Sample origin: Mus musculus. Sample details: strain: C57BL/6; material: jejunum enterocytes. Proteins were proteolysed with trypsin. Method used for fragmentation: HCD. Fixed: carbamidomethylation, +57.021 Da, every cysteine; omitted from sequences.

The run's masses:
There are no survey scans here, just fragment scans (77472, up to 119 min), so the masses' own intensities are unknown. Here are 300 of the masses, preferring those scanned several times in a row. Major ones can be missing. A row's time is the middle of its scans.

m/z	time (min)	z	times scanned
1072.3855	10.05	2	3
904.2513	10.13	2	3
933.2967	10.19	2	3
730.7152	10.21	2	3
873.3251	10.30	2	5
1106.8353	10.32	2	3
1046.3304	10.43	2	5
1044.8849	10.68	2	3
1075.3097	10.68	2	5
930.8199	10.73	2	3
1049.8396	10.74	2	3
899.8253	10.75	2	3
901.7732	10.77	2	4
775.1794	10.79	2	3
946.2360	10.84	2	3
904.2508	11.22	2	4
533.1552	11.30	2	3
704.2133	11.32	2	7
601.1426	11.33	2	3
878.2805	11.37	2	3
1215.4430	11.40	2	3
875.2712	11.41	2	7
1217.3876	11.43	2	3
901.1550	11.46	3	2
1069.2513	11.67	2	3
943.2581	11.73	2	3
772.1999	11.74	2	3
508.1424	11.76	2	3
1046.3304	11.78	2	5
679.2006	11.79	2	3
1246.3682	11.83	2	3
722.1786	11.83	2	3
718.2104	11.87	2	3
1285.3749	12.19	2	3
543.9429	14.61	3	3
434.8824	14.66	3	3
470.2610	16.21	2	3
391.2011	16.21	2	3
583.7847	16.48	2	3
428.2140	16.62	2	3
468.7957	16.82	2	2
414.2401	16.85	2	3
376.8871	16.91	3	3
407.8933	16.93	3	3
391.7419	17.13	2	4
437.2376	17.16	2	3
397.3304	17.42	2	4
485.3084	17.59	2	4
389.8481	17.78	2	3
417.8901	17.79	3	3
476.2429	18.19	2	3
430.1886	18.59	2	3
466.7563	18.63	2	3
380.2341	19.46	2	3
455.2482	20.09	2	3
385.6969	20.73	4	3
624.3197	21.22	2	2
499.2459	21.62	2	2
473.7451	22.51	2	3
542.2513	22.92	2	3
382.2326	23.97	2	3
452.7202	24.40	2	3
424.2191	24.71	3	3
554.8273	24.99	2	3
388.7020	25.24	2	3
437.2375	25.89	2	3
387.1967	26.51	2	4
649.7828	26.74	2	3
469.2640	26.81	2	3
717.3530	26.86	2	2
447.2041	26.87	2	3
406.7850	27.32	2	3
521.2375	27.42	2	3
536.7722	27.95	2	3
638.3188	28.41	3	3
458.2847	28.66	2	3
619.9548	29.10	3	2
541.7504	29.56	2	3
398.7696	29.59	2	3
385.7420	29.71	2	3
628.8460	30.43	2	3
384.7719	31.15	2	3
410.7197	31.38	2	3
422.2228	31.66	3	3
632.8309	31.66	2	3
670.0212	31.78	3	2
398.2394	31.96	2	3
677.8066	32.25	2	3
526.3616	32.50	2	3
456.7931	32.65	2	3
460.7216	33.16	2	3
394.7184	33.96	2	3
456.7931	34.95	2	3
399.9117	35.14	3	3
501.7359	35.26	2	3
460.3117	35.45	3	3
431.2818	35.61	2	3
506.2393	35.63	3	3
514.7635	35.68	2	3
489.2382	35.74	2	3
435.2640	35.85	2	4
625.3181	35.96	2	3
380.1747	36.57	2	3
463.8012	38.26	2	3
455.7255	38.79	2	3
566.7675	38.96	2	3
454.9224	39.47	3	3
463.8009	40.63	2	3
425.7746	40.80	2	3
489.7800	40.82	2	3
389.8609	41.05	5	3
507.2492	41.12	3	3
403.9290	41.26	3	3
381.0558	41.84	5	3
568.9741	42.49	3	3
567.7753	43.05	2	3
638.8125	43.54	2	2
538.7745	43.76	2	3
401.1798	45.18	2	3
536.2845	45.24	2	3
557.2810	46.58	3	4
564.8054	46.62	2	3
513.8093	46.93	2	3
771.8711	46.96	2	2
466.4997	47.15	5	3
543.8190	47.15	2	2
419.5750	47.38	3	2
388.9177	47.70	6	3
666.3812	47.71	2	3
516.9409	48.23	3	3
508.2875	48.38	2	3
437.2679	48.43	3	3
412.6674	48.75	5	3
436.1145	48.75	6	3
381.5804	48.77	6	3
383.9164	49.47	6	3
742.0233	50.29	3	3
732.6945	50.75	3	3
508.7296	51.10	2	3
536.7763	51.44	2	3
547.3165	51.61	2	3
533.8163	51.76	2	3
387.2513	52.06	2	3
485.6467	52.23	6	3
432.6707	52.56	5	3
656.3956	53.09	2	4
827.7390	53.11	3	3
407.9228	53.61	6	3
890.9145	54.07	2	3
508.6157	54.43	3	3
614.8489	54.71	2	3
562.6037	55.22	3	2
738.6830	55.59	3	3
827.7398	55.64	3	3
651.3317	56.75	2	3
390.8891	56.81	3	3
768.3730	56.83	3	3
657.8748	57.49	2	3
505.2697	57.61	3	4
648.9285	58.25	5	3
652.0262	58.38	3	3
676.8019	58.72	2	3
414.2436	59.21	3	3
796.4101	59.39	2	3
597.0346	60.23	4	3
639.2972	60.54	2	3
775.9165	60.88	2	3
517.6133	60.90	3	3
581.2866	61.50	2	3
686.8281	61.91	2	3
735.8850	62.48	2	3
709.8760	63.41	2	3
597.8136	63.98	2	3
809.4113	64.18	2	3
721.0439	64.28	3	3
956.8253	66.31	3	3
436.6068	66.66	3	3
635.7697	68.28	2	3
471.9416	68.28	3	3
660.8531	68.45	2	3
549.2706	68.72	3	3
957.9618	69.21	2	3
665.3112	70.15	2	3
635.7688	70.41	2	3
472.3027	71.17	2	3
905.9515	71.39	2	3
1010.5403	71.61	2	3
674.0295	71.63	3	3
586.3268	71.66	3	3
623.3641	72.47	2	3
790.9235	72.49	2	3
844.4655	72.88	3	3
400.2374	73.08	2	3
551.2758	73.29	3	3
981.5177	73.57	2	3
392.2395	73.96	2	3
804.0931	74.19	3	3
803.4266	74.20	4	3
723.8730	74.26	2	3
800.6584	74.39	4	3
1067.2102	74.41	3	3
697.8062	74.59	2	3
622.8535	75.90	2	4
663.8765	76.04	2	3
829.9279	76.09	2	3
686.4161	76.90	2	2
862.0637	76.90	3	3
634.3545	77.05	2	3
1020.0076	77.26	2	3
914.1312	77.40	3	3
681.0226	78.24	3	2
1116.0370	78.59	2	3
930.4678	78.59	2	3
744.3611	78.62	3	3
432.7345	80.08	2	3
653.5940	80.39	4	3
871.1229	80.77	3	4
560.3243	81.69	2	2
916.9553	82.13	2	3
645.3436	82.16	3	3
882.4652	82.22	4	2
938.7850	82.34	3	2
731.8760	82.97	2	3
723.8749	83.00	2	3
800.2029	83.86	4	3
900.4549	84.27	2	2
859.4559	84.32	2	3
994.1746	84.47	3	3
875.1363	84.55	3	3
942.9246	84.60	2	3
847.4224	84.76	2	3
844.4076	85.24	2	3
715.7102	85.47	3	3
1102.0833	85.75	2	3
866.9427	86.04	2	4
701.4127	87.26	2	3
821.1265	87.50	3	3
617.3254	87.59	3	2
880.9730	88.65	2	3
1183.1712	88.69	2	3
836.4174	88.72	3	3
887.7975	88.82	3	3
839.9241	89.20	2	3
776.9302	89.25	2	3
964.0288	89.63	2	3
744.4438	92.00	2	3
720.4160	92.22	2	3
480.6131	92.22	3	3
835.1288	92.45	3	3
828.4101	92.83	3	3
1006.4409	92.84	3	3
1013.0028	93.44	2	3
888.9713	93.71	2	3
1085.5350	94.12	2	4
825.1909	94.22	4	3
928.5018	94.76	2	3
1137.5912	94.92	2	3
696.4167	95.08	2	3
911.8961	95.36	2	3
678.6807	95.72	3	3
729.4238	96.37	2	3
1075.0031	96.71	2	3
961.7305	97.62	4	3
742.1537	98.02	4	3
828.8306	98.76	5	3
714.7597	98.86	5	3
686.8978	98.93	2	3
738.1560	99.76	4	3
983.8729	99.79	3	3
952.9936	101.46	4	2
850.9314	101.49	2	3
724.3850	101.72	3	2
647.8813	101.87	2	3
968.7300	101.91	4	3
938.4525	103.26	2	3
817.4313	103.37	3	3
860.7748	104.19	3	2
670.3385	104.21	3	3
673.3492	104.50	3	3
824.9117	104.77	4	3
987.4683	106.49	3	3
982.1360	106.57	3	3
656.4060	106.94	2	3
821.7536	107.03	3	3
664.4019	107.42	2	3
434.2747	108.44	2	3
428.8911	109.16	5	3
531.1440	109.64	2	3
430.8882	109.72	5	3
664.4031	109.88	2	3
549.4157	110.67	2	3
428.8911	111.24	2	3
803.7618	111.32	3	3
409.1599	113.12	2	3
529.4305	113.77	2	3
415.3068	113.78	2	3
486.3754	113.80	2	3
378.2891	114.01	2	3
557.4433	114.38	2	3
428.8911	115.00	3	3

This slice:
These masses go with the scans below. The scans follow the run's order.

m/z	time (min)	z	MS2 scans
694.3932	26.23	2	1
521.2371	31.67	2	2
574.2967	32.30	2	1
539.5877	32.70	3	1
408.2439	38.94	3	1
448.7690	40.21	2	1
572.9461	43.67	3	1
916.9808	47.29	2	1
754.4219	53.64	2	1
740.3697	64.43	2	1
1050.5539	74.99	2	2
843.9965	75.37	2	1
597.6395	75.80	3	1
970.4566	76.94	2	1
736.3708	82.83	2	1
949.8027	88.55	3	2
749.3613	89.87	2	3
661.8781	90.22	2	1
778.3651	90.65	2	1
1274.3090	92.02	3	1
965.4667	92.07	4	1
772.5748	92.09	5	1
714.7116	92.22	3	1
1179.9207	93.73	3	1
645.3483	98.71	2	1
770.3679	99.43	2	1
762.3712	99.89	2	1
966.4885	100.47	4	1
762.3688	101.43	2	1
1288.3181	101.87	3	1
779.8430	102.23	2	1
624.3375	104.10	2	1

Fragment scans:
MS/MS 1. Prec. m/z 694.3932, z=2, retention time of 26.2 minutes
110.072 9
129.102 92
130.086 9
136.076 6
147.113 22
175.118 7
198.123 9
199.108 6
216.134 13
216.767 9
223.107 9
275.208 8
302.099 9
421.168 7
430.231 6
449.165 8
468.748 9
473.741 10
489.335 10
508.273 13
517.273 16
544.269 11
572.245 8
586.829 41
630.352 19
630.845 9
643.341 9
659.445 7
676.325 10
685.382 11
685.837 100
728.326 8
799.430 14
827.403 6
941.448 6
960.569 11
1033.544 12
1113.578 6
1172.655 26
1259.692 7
Candidates:
1. KSPDSDVAVTLKK (confident)
Peak assignments:
mz,ion
129.102,y(1)-H2O
586.829,y(11)²⁺
1172.655,y(11)
147.113,y(1)
630.352,y(12)²⁺
216.134,b(2)
960.569,y(9)
685.382,parent-H2O²⁺
489.335,y(4)
130.086,y(1)-NH3
198.123,b(2)-H2O
275.208,y(2)
1259.692,y(12)
659.445,y(6)
1113.578,b(11)
199.108,b(2)-NH3
Looks chimeric with: EPEPHGVVGGPGEK/2 at m/z 694.84, with y(4) 430.231, y(6) 544.269, y(7) 643.341, y(9) 799.430, y(11) 1033.544

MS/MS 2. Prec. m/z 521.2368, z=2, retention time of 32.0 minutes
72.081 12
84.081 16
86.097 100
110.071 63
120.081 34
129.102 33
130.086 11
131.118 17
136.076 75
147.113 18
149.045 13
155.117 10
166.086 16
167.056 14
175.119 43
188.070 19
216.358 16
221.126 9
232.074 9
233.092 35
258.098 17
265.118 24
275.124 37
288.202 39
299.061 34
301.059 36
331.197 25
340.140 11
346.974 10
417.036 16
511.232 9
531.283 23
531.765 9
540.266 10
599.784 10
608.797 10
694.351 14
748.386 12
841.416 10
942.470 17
Candidates: unknown

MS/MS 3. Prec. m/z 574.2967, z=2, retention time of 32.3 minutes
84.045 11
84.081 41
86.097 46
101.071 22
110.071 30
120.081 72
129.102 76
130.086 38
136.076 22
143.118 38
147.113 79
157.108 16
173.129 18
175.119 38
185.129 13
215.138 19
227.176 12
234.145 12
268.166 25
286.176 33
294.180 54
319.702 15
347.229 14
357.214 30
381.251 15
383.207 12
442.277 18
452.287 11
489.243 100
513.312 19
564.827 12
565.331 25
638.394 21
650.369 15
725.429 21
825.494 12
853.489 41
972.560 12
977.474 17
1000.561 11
Candidates:
1. GLPDDHAGPIR (confident)
Peak assignments:
mz,ion
489.243,y(9)²⁺
86.097,Imm-L/I
175.119,y(1)
143.118,a(2)
110.071,Imm-H
268.166,b(3)
513.312,y(5)
442.277,y(4)
977.474,y(9)
157.108,y(1)-H2O
650.369,y(6)
383.207,y(7)²⁺
Looks chimeric with: RPVTLASQFK/2 at m/z 573.84, with y(1) 147.113, y(2) 294.180, b(6) 638.394, b(7) 725.429, b(8) 853.489, b(9) 1000.561

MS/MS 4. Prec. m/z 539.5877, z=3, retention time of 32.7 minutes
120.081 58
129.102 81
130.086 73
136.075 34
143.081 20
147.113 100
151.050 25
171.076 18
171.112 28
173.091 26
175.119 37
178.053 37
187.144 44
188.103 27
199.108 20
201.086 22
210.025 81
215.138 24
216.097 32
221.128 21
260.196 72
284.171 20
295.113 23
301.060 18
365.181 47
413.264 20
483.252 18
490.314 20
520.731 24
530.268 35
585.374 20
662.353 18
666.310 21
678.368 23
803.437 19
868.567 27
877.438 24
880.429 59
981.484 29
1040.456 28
Candidates:
1. NTFTLSCDGSLHHK (fairly confident)
Peak assignments:
mz,ion
147.113,y(1)
129.102,y(1)-H2O
130.086,y(1)-NH3
120.081,Imm-F
216.097,b(2)
1040.456,y(9)
188.103,a(2)
520.731,y(9)²⁺
678.368,y(6)
284.171,y(2)

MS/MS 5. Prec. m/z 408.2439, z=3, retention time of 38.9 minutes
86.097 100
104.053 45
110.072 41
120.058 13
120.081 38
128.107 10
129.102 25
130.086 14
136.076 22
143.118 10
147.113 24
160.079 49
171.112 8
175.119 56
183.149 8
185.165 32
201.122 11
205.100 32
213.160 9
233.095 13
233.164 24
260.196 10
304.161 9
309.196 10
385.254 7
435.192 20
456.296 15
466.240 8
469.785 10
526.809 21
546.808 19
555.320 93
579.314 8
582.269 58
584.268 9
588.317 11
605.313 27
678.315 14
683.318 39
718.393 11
Candidates:
1. LGNFHLRPLR (confident)
Peak assignments:
mz,ion
86.097,Imm-L/I
555.320,y(9)²⁺
175.119,y(1)
110.072,Imm-H
120.081,Imm-F
526.809,y(8)²⁺
546.808,y(9)-NH3²⁺
143.118,a(2)
469.785,y(7)²⁺
171.112,b(2)
385.254,y(3)

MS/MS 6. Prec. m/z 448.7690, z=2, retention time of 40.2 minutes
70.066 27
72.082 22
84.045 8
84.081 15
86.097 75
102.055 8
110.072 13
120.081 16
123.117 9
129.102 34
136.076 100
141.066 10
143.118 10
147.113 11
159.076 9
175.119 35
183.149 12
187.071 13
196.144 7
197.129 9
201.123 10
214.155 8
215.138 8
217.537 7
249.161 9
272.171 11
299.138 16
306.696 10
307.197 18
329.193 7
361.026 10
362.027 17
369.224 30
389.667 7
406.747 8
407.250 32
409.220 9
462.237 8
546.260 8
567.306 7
Candidates:
1. VGGNLLAPR (fairly confident)
Peak assignments:
mz,ion
86.097,Imm-L/I
175.119,y(1)
129.102,a(2)
70.066,Imm-P
72.082,Imm-V
272.171,y(2)

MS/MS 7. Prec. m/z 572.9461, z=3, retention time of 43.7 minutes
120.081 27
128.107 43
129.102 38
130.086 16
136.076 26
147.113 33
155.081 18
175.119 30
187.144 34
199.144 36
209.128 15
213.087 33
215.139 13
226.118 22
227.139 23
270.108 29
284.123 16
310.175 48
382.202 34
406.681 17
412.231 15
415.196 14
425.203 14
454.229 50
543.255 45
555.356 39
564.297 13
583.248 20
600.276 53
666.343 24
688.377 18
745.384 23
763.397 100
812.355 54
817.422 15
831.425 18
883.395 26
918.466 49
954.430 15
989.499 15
Candidates: unassigned

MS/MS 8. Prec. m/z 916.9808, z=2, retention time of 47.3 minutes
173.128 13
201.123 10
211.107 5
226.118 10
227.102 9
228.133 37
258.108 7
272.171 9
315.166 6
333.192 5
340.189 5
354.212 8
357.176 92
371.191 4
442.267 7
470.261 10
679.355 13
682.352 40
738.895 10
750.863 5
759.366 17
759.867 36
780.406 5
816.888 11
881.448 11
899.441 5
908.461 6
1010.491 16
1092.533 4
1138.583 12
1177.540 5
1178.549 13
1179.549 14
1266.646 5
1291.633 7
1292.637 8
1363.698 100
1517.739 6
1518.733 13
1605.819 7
Candidates:
1. VQEIPQKETTPFYPR (confident)
Peak assignments:
mz,ion
1363.698,y(11)
357.176,b(3)
682.352,y(11)²⁺
228.133,b(2)
1010.491,y(8)
679.355,y(5)
1138.583,y(9)
881.448,y(7)
738.895,y(12)²⁺
226.118,internal PQ
470.261,b(4)
272.171,y(2)
354.212,internal PQK
442.267,a(4)
1605.819,y(13)
258.108,internal QE
908.461,parent-NH3²⁺
211.107,b(2)-NH3
1266.646,y(10)
780.406,y(6)
371.191,internal QEI

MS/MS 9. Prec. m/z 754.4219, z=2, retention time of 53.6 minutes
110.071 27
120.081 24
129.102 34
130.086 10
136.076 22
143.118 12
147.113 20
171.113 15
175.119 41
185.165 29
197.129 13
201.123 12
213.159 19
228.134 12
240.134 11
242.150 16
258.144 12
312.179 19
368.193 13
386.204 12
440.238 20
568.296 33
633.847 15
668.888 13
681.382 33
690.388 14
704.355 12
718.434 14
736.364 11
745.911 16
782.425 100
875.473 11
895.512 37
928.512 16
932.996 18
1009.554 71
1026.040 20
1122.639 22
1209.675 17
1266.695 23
Candidates:
1. GALGSLNITLQQHR (confident)
Peak assignments:
mz,ion
782.425,y(6)
1009.554,y(8)
175.119,y(1)
895.512,y(7)
568.296,y(4)
681.382,y(5)
110.071,Imm-H
1266.695,y(11)
1122.639,y(9)
440.238,y(3)
312.179,y(2)
1209.675,y(10)
745.911,parent-NH3²⁺
242.150,b(3)
171.113,internal LG
633.847,y(11)²⁺
690.388,y(12)²⁺
368.193,b(5)-H2O
143.118,internal LG-CO
386.204,b(5)
201.123,internal SL
228.134,internal LN
258.144,internal LGS
240.134,internal LGS-H2O

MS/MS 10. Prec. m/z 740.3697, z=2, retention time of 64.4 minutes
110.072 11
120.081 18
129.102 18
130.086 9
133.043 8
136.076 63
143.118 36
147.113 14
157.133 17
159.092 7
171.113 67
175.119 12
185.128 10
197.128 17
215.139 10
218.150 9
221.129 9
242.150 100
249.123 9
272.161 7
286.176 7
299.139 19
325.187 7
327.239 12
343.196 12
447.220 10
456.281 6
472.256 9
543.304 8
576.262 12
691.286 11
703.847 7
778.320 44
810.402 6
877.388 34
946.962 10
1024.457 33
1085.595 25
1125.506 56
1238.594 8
Candidates:
1. GLAITFVSDENDAK (confident)
Peak assignments:
mz,ion
242.150,b(3)
171.113,b(2)
1125.506,y(10)
778.320,y(7)
143.118,a(2)
877.388,y(8)
1024.457,y(9)
120.081,Imm-F
129.102,y(1)-H2O
157.133,internal LA-CO
197.128,internal IT-H2O
147.113,y(1)
576.262,y(5)
691.286,y(6)
215.139,internal IT
185.128,internal LA
447.220,y(4)
218.150,y(2)
249.123,internal TF
221.129,internal TF-CO
130.086,y(1)-NH3
1238.594,y(11)
286.176,internal AIT
456.281,b(5)

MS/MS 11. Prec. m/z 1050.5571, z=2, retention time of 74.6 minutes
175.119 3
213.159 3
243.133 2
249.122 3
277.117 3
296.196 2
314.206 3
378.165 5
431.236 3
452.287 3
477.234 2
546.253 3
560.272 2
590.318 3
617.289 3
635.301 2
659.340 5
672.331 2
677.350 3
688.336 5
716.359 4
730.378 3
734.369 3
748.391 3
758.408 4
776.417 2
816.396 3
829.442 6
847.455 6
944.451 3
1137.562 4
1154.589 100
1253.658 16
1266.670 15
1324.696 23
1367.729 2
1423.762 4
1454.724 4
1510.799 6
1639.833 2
Candidates:
1. LVTFESVAVPLQQGAEQQR (confident)
Peak assignments:
mz,ion
1154.589,y(10)
1324.696,y(12)
1253.658,y(11)
1510.799,y(14)
829.442,b(8)-H2O
847.455,b(8)
688.336,y(6)
378.165,internal TFE
659.340,b(6)-H2O
1423.762,y(13)
758.408,b(7)-H2O
1137.562,y(10)-NH3
249.122,internal TF
816.396,y(7)
431.236,y(3)
213.159,b(2)
677.350,b(6)
314.206,b(3)
944.451,y(8)
590.318,b(5)
277.117,internal FE
175.119,y(1)
560.272,y(4)
1639.833,y(15)
776.417,b(7)
477.234,internal VTFE
296.196,b(3)-H2O

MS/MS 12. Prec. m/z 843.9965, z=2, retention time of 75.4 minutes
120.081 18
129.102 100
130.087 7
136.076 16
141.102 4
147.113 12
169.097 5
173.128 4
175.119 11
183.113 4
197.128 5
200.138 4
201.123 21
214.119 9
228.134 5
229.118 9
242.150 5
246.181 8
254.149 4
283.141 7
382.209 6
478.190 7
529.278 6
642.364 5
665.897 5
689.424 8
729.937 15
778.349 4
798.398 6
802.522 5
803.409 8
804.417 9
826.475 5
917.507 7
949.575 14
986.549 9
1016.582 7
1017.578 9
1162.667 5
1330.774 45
Candidates:
1. DIKPANVFITATGIVK (fairly confident)
Peak assignments:
mz,ion
129.102,y(1)-H2O
1330.774,y(13)
201.123,a(2)
120.081,Imm-F
729.937,y(14)²⁺
949.575,y(9)
147.113,y(1)
229.118,b(2)
246.181,y(2)
689.424,y(7)
283.141,internal PAN
130.087,y(1)-NH3
382.209,internal PANV
529.278,internal PANVF
665.897,y(13)²⁺
642.364,internal PANVFI
1162.667,y(11)

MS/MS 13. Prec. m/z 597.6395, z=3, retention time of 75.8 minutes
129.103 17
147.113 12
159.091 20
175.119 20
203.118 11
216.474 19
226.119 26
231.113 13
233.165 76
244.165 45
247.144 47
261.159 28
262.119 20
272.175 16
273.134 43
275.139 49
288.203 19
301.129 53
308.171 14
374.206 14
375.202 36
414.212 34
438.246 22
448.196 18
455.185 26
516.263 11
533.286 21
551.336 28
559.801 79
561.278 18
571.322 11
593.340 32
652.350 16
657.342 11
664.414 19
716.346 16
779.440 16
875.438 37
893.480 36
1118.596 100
Candidates:
1. GIHFTVEEGDLGFTLR (fairly confident)
Peak assignments:
mz,ion
593.340,y(5)
175.119,y(1)
288.203,y(2)
308.171,b(3)
Looks chimeric with: LFNWIPQNDLLGHPK/3 at m/z 597.99, with y(1) 147.113, y(2) 244.165, b(2) 261.159, b(3) 375.202, y(4) 438.246, b(4) 561.278, y(6) 664.414, y(7) 779.440, y(8) 893.480, y(10) 1118.596

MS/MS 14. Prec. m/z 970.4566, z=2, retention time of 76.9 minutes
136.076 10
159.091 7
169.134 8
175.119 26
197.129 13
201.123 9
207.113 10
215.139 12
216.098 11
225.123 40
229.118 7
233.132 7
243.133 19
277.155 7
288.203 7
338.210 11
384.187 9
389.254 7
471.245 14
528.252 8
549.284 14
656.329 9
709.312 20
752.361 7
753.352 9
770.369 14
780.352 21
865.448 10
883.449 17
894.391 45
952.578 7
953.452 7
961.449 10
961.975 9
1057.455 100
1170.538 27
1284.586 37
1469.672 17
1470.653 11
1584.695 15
Candidates:
1. (+42.01)-LSLDGQNIYNACCTLR (fairly confident)
Peak assignments:
mz,ion
1057.455,y(8)
894.391,y(7)
225.123,b(2)-H2O
1284.586,y(10)
1170.538,y(9)
175.119,y(1)
780.352,y(6)
709.312,y(5)
243.133,b(2)
1469.672,y(12)
883.449,b(8)
1584.695,y(13)
770.369,b(7)
549.284,y(4)
471.245,b(4)
215.139,a(2)
338.210,b(3)-H2O
865.448,b(8)-H2O
136.076,Imm-Y
961.449,parent-H2O²⁺
201.123,internal SL
753.352,b(7)-NH3
656.329,b(6)
752.361,b(7)-H2O
288.203,y(2)
389.254,y(3)
277.155,internal IY
229.118,internal LD

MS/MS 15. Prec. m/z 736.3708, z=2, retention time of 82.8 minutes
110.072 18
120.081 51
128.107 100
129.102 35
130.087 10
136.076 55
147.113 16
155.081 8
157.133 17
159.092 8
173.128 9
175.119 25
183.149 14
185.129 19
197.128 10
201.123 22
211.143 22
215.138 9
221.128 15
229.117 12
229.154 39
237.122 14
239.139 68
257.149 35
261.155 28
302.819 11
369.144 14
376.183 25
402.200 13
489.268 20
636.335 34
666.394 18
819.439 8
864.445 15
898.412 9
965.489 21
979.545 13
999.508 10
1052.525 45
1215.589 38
Candidates:
1. (+42.01)-LTYSTEVFLDGGK (leaning)
Peak assignments:
mz,ion
128.107,a(1)
239.139,b(2)-H2O
136.076,Imm-Y
120.081,Imm-F
1052.525,y(10)
229.154,a(2)
1215.589,y(11)
129.102,y(1)-H2O
257.149,b(2)
636.335,y(6)
261.155,y(3)
376.183,y(4)
201.123,internal EV-CO
965.489,y(9)
489.268,y(5)
147.113,y(1)
864.445,y(8)
402.200,b(3)-H2O
229.117,internal EV
130.087,y(1)-NH3

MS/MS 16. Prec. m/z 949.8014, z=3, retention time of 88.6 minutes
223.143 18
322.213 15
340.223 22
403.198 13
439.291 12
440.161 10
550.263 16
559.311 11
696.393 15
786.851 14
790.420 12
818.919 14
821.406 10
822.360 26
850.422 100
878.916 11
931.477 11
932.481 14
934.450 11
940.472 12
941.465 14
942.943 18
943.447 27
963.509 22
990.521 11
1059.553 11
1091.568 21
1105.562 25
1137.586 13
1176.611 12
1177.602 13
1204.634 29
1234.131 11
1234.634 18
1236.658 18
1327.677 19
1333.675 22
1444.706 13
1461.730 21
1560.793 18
Candidates:
1. DQHDTFFLRDPAEALQLPMGYVQR (fairly confident)
Peak assignments:
mz,ion
850.422,y(7)
1204.634,y(10)
943.447,b(16)²⁺ iso1
822.360,b(14)²⁺
963.509,y(8)
1091.568,y(9)
942.943,b(16)²⁺
1234.634,y(21)²⁺ iso1
786.851,b(13)²⁺
1176.611,y(20)²⁺
878.916,b(15)²⁺
1234.131,y(21)²⁺
934.450,b(16)-NH3²⁺

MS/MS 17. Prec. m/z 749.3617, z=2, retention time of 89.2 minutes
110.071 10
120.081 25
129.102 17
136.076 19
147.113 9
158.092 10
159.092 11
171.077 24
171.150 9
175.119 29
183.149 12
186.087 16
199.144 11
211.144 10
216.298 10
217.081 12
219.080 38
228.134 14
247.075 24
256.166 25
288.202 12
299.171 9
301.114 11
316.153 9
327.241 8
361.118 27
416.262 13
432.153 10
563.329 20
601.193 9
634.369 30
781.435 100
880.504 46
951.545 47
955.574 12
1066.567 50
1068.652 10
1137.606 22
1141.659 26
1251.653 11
Candidates:
1. DMNADAVFAFQLR (confident)
Peak assignments:
mz,ion
781.435,y(6)
1066.567,y(9)
951.545,y(8)
880.504,y(7)
219.080,a(2)
634.369,y(5)
175.119,y(1)
361.118,b(3)
120.081,Imm-F
247.075,b(2)
1137.606,y(10)
563.329,y(4)
186.087,internal NA
416.262,y(3)
288.202,y(2)
1251.653,y(11)
301.114,internal NAD
432.153,b(4)
158.092,y(1)-NH3
601.193,b(6)-NH3

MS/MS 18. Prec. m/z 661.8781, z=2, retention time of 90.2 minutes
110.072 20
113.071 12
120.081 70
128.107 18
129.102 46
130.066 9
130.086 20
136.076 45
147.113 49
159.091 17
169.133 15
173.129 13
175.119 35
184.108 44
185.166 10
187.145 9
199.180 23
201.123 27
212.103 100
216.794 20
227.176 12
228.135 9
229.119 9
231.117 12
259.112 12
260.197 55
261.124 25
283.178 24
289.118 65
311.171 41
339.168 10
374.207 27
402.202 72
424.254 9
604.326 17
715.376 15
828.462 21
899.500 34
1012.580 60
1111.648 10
Candidates:
1. (+26.02)-NAVLAIYTIYR (fairly confident)
Peak assignments:
mz,ion
212.103,b(2)
1012.580,y(8)
136.076,Imm-Y
184.108,a(2)
311.171,b(3)
175.119,y(1)
899.500,y(7)
283.178,a(3)
828.462,y(6)
715.376,y(5)
113.071,a(1)
1111.648,y(9)
424.254,b(4)

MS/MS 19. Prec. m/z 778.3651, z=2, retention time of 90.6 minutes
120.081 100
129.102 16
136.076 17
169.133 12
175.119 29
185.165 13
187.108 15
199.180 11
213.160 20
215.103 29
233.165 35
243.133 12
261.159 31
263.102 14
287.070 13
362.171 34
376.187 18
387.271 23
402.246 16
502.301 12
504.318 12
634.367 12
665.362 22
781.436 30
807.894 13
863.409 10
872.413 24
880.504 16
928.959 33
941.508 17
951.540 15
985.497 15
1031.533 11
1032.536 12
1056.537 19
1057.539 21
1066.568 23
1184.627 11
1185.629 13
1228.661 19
Relative to scan 17, the neutral mass is about 58.01 Da heavier. Recurring here: scan 17's y(1), y(5), y(6), y(7), y(8) and y(9).
Candidates:
1. (+42.01)-DM(+15.99)NADAVFAFQLR (leaning)
Peak assignments:
mz,ion
120.081,Imm-F
781.436,y(6)
175.119,y(1)
1066.568,y(9)
880.504,y(7)
951.540,y(8)
287.070,b(2)-H2O
634.367,y(5)

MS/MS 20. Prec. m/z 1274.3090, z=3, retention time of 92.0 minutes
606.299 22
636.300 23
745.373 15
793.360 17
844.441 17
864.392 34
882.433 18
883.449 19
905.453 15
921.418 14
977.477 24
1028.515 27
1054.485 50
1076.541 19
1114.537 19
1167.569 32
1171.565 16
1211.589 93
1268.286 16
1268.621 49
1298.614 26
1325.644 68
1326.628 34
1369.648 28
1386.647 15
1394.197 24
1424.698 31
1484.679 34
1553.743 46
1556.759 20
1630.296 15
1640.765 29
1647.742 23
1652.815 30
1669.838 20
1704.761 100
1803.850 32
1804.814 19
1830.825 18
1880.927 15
Candidates:
1. EGVYITEEIHNTGLLSALDLVEVNPHLATSEEEAK (confident)
Peak assignments:
mz,ion
1211.589,y(11)
1325.644,y(12)
1268.621,parent-NH3³⁺
1553.743,y(14)
864.392,y(8)
1424.698,y(13)
1652.815,y(15)
1028.515,b(19)²⁺
977.477,y(9)
1394.197,y(26)²⁺
606.299,y(11)²⁺
1669.838,b(15)
1556.759,b(14)
1114.537,y(10)
1076.541,y(20)²⁺
883.449,y(16)²⁺
793.360,y(7)
1171.565,b(10)
1386.647,b(12)
905.453,b(17)-H2O²⁺
1880.927,y(17)
921.418,b(8)

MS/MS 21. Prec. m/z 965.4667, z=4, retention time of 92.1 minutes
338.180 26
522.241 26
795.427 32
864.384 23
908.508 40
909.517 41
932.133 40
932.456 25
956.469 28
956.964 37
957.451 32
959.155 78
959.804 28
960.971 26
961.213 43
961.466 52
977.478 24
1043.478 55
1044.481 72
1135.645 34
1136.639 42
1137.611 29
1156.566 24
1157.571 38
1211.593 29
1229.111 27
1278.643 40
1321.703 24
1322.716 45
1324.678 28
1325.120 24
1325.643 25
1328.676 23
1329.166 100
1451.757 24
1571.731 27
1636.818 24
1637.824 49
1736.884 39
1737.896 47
Candidates:
1. EGVYITEEIHNTGLLSALDLVEVNPHLATSEEEAK, carrying a calcium ion in place of two protons (+37.947 Da) at an undetermined site (tentative)
Peak assignments:
mz,ion
1043.478,y(19)-NH3²⁺
961.466,b(26)³⁺
961.213,parent-NH3⁴⁺
1278.643,y(24)-H2O²⁺
1211.593,y(11)
960.971,parent-H2O⁴⁺
1325.643,y(12)
977.478,y(9)
864.384,y(8)

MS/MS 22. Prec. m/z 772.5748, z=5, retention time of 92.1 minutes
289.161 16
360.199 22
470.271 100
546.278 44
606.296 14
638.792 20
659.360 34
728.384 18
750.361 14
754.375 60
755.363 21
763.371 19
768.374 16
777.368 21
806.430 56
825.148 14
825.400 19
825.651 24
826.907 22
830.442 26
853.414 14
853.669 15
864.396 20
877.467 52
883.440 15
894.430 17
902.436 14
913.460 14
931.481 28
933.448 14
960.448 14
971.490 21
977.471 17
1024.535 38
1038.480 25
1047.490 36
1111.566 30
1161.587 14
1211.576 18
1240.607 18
Candidates:
1. EGVYITEEIHNTGLLSALDLVEVNPHLATSEEEAK and a calcium ion in place of two protons (+37.947 Da), position not fixed by the fragments (tentative)
Peak assignments:
mz,ion
1047.490,b(19)²⁺
1038.480,b(19)-H2O²⁺
826.907,y(15)²⁺
777.368,y(14)²⁺
864.396,y(8)
1211.576,y(11)
977.471,y(9)
768.374,y(14)-H2O²⁺
883.440,y(16)²⁺
933.448,b(17)²⁺
960.448,y(9)-NH3
606.296,y(11)²⁺

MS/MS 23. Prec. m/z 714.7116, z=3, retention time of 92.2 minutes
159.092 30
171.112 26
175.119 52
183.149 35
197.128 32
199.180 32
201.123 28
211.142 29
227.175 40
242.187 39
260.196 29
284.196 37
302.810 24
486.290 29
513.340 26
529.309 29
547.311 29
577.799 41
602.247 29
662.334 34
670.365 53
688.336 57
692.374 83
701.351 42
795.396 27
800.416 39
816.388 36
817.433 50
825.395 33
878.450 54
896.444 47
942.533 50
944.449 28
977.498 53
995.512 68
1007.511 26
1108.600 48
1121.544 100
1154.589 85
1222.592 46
Candidates:
1. (+42.01)-LVTFESVAVPLQQGAEQQR (doubtful)
Peak assignments:
mz,ion
1154.589,y(10)
688.336,y(6)
175.119,y(1)
701.351,b(6)-H2O
577.799,y(10)²⁺
227.175,a(2)
800.416,b(7)-H2O
816.388,y(7)
944.449,y(8)

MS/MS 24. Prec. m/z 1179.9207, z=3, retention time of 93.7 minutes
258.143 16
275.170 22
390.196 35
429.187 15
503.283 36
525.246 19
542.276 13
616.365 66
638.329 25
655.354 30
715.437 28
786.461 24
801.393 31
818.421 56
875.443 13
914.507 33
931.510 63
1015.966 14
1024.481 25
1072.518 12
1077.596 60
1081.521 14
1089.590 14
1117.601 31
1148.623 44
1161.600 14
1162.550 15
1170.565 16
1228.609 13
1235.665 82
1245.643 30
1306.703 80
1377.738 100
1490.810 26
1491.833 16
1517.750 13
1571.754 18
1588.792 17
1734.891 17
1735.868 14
Candidates:
1. QHYLLYIWQGSQASQDEIAASAYQAVLLDQK (fairly confident)
Peak assignments:
mz,ion
1377.738,y(13)
1235.665,y(11)
1306.703,y(12)
616.365,y(5)
931.510,b(7)
1077.596,y(9)
818.421,b(6)
1148.623,y(10)
503.283,y(4)
390.196,y(3)
801.393,b(6)-NH3
1117.601,b(8)
655.354,b(5)
1245.643,b(9)
715.437,y(6)
1490.810,y(14)
638.329,b(5)-NH3
1024.481,b(17)²⁺
786.461,y(7)
275.170,y(2)
525.246,b(4)-NH3
1571.754,b(13)-NH3
1588.792,b(13)
1734.891,y(16)
258.143,y(2)-NH3
429.187,b(3)
1089.590,a(8)
1015.966,b(17)-NH3²⁺
542.276,b(4)
1228.609,b(9)-NH3
1517.750,b(12)
1072.518,b(18)-NH3²⁺

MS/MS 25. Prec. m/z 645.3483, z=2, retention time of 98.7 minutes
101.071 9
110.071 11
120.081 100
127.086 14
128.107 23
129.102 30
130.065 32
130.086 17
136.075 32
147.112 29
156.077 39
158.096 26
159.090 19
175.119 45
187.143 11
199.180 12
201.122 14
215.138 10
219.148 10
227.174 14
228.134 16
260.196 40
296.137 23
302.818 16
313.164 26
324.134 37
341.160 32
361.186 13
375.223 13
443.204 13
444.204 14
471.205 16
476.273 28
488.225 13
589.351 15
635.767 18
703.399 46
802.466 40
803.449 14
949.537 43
Candidates: no reliable match

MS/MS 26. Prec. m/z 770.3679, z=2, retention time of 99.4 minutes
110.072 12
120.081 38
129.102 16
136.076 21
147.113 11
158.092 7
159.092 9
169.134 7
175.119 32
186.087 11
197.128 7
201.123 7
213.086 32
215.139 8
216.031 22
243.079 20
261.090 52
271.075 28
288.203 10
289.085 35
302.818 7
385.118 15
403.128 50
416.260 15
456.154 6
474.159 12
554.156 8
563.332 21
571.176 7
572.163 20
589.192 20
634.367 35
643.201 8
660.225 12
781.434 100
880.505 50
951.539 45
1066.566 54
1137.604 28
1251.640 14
Relative to scan 17, the neutral mass is about 42.01 Da heavier. Shared peaks include scan 17's y(4), y(5), y(6), y(7), y(8), y(9), y(10) and y(11). Shifted by that mass: scan 17's b(2) to 289.085, b(3) to 403.128.
Candidates:
1. (+26.02)-DM(+15.99)NADAVFAFQLR (tentative)
Peak assignments:
mz,ion
781.434,y(6)
1066.566,y(9)
261.090,a(2)
880.505,y(7)
403.128,b(3)
951.539,y(8)
120.081,Imm-F
289.085,b(2)
634.367,y(5)
175.119,y(1)
1137.604,y(10)
271.075,b(2)-H2O
563.332,y(4)
589.192,b(5)
572.163,b(5)-NH3
385.118,b(3)-H2O
416.260,y(3)
1251.640,y(11)
660.225,b(6)
186.087,internal NA
288.203,y(2)
643.201,b(6)-NH3
158.092,y(1)-NH3
571.176,b(5)-H2O
456.154,b(4)-H2O

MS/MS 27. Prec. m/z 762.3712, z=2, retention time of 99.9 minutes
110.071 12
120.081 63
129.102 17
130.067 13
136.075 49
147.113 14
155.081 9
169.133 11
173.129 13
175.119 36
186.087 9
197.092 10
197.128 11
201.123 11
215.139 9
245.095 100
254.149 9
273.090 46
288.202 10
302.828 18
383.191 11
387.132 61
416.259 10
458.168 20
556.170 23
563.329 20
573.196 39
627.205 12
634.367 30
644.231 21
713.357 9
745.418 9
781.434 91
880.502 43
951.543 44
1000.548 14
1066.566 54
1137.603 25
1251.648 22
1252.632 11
Against scan 17, the neutral mass is about 26.02 Da heavier. The peaks in common include scan 17's y(4), y(5), y(6), y(7), y(8), y(9), y(10) and y(11). Moved by the same mass: that scan's b(2) to 273.090, b(3) to 387.132, b(4) to 458.168.
Candidates:
1. (+26.02)-DMNADAVFAFQLR (fairly confident)
Peak assignments:
mz,ion
245.095,a(2)
781.434,y(6)
120.081,Imm-F
387.132,b(3)
1066.566,y(9)
273.090,b(2)
951.543,y(8)
880.502,y(7)
573.196,b(5)
175.119,y(1)
634.367,y(5)
1137.603,y(10)
556.170,b(5)-NH3
1251.648,y(11)
644.231,b(6)
458.168,b(4)
563.329,y(4)
627.205,b(6)-NH3
288.202,y(2)
416.259,y(3)
186.087,internal NA

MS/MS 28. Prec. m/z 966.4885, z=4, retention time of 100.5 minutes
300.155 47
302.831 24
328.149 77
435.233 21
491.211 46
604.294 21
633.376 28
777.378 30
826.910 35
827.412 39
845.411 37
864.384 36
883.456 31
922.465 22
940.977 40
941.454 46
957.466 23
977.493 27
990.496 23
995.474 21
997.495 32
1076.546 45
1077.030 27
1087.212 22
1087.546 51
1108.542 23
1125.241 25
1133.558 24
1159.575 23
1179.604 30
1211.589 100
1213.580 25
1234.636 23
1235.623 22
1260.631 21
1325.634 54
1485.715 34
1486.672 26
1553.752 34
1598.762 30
Candidates:
1. (+42.01)-EGVYITEEIHNTGLLSALDLVEVNPHLATSEEEAK (tentative)
Peak assignments:
mz,ion
1211.589,y(11)
328.149,b(3)
1325.634,y(12)
1087.546,y(30)³⁺ iso1
300.155,a(3)
491.211,b(4)
1076.546,y(20)²⁺
940.977,y(17)²⁺
827.412,y(15)²⁺ iso1
864.384,y(8)
826.910,y(15)²⁺
1553.752,y(14)
1485.715,b(13)
997.495,y(18)²⁺
883.456,y(16)²⁺
1598.762,b(14)
777.378,y(14)²⁺
977.493,y(9)
1213.580,b(10)
1087.212,y(30)³⁺
604.294,b(5)
1260.631,b(23)-H2O²⁺

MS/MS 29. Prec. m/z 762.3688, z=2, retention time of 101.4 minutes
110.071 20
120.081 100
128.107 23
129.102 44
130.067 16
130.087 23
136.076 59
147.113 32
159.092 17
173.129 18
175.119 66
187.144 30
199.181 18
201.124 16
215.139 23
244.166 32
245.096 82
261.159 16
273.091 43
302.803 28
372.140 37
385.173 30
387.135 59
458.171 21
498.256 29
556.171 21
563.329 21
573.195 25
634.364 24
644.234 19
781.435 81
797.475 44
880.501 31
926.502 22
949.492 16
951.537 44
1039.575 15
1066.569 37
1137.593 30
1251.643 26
The same precursor as scan 27, but 2 min later. The peaks in common include that scan's y(4), y(5), y(6), y(7), y(8), y(9), y(10) and y(11).
Candidates:
1. (+26.02)-DMNADAVFAFQLR (fairly confident)
Peak assignments:
mz,ion
120.081,Imm-F
245.096,a(2)
781.435,y(6)
175.119,y(1)
387.135,b(3)
951.537,y(8)
273.091,b(2)
1066.569,y(9)
880.501,y(7)
1137.593,y(10)
1251.643,y(11)
573.195,b(5)
634.364,y(5)
556.171,b(5)-NH3
458.171,b(4)
563.329,y(4)
644.234,b(6)

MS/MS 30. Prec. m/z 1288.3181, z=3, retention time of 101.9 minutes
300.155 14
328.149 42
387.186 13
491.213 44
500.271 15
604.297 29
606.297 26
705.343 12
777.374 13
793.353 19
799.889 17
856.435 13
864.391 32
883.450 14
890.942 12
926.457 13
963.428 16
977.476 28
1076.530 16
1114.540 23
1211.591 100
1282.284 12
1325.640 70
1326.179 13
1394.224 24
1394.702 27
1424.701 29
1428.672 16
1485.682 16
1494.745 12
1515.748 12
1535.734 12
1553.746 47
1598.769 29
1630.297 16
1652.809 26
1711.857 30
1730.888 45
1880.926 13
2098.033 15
Relative to scan 20, the neutral mass is about 42.03 Da heavier. Recurring here: that scan's y(11)²⁺, y(12), y(13), y(14), y(15), y(16)²⁺, y(17) and y(26)²⁺. Shifted by that mass: scan 20's b(8) to 963.428, b(12) to 1428.672, b(14) to 1598.769, b(15) to 1711.857.
Candidates:
1. (+42.01)-EGVYITEEIHNTGLLSALDLVEVNPHLATSEEEAK (fairly confident)
Peak assignments:
mz,ion
1211.591,y(11)
1325.640,y(12)
1553.746,y(14)
491.213,b(4)
328.149,b(3)
864.391,y(8)
1711.857,b(15)
1598.769,b(14)
604.297,b(5)
1424.701,y(13)
977.476,y(9)
1652.809,y(15)
606.297,y(11)²⁺
1394.224,y(26)²⁺
1114.540,y(10)
793.353,y(7)
799.889,b(14)²⁺
1485.682,b(13)
963.428,b(8)
1428.672,b(12)
2098.033,b(19)
300.155,a(3)
883.450,y(16)²⁺
1880.926,y(17)
856.435,b(15)²⁺
387.186,internal SALD
777.374,y(14)²⁺
926.457,b(17)-H2O²⁺
1535.734,y(14)-H2O
890.942,b(16)-H2O²⁺
705.343,b(6)

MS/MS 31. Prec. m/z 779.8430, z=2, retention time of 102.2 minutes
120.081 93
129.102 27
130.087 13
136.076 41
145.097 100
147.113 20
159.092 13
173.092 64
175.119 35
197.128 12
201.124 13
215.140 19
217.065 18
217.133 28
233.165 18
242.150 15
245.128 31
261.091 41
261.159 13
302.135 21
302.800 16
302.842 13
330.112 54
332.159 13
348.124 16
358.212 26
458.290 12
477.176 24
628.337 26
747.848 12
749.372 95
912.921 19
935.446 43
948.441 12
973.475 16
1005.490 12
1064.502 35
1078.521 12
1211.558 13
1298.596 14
Candidates:
1. (+42.01)-AM(+15.99)SFEWPWQYR (confident)
Peak assignments:
mz,ion
749.372,y(5)
120.081,Imm-F
330.112,b(3)-H2O
935.446,y(6)
261.091,b(2)
136.076,Imm-Y
175.119,y(1)
1064.502,y(7)
477.176,b(4)-H2O
348.124,b(3)
1298.596,y(9)
1211.558,y(8)
159.092,Imm-W
747.848,parent-CH4SO²⁺

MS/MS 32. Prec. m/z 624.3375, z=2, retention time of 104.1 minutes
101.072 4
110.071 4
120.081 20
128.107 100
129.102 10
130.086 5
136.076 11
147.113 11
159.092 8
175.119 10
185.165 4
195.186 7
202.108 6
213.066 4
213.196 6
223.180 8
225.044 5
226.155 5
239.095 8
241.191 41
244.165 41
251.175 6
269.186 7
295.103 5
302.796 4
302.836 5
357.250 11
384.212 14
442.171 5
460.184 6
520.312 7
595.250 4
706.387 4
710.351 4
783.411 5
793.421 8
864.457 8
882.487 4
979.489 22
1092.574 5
Candidates:
1. (+42.01)-LLDASWYLPK (fairly confident)
Peak assignments:
mz,ion
128.107,a(1)
241.191,a(2)
244.165,y(2)
979.489,y(8)
384.212,b(3)
136.076,Imm-Y
357.250,y(3)
147.113,y(1)
129.102,y(1)-H2O
864.457,y(7)
159.092,Imm-W
793.421,y(6)
269.186,b(2)
520.312,y(4)
460.184,internal DASW
251.175,b(2)-H2O
226.155,y(2)-H2O
130.086,y(1)-NH3
1092.574,y(9)
706.387,y(5)
710.351,b(6)-H2O

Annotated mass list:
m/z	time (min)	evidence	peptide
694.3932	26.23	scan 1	KSPDSDVAVTLKK
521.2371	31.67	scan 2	unknown
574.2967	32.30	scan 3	GLPDDHAGPIR
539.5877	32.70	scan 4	NTFTLSCDGSLHHK
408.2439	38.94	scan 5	LGNFHLRPLR
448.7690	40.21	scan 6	VGGNLLAPR
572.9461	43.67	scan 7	unknown
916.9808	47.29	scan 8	VQEIPQKETTPFYPR
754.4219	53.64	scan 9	GALGSLNITLQQHR
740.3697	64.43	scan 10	GLAITFVSDENDAK
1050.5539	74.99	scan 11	LVTFESVAVPLQQGAEQQR
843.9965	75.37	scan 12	DIKPANVFITATGIVK
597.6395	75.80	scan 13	GIHFTVEEGDLGFTLR
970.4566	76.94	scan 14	(+42.01)-LSLDGQNIYNACCTLR
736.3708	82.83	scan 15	(+42.01)-LTYSTEVFLDGGK (uncertain)
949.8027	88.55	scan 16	DQHDTFFLRDPAEALQLPMGYVQR
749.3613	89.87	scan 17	DMNADAVFAFQLR
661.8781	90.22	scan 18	(+26.02)-NAVLAIYTIYR
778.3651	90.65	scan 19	(+42.01)-DM(+15.99)NADAVFAFQLR (uncertain)
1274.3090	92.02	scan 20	EGVYITEEIHNTGLLSALDLVEVNPHLATSEEEAK
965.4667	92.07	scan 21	EGVYITEEIHNTGLLSALDLVEVNPHLATSEEEAK and a calcium ion in place of two protons (+37.947 Da), position not fixed by the fragments (only a guess)
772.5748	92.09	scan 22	EGVYITEEIHNTGLLSALDLVEVNPHLATSEEEAK with a calcium ion in place of two protons (+37.947 Da); the site is not settled (only a guess)
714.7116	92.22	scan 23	(+42.01)-LVTFESVAVPLQQGAEQQR (only a guess)
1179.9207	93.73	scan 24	QHYLLYIWQGSQASQDEIAASAYQAVLLDQK
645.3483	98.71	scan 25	unknown
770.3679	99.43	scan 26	(+26.02)-DM(+15.99)NADAVFAFQLR (uncertain)
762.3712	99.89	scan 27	(+26.02)-DMNADAVFAFQLR
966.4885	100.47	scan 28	(+42.01)-EGVYITEEIHNTGLLSALDLVEVNPHLATSEEEAK (only a guess)
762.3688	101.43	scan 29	(+26.02)-DMNADAVFAFQLR
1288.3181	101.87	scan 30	(+42.01)-EGVYITEEIHNTGLLSALDLVEVNPHLATSEEEAK
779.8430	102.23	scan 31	(+42.01)-AM(+15.99)SFEWPWQYR
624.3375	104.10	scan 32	(+42.01)-LLDASWYLPK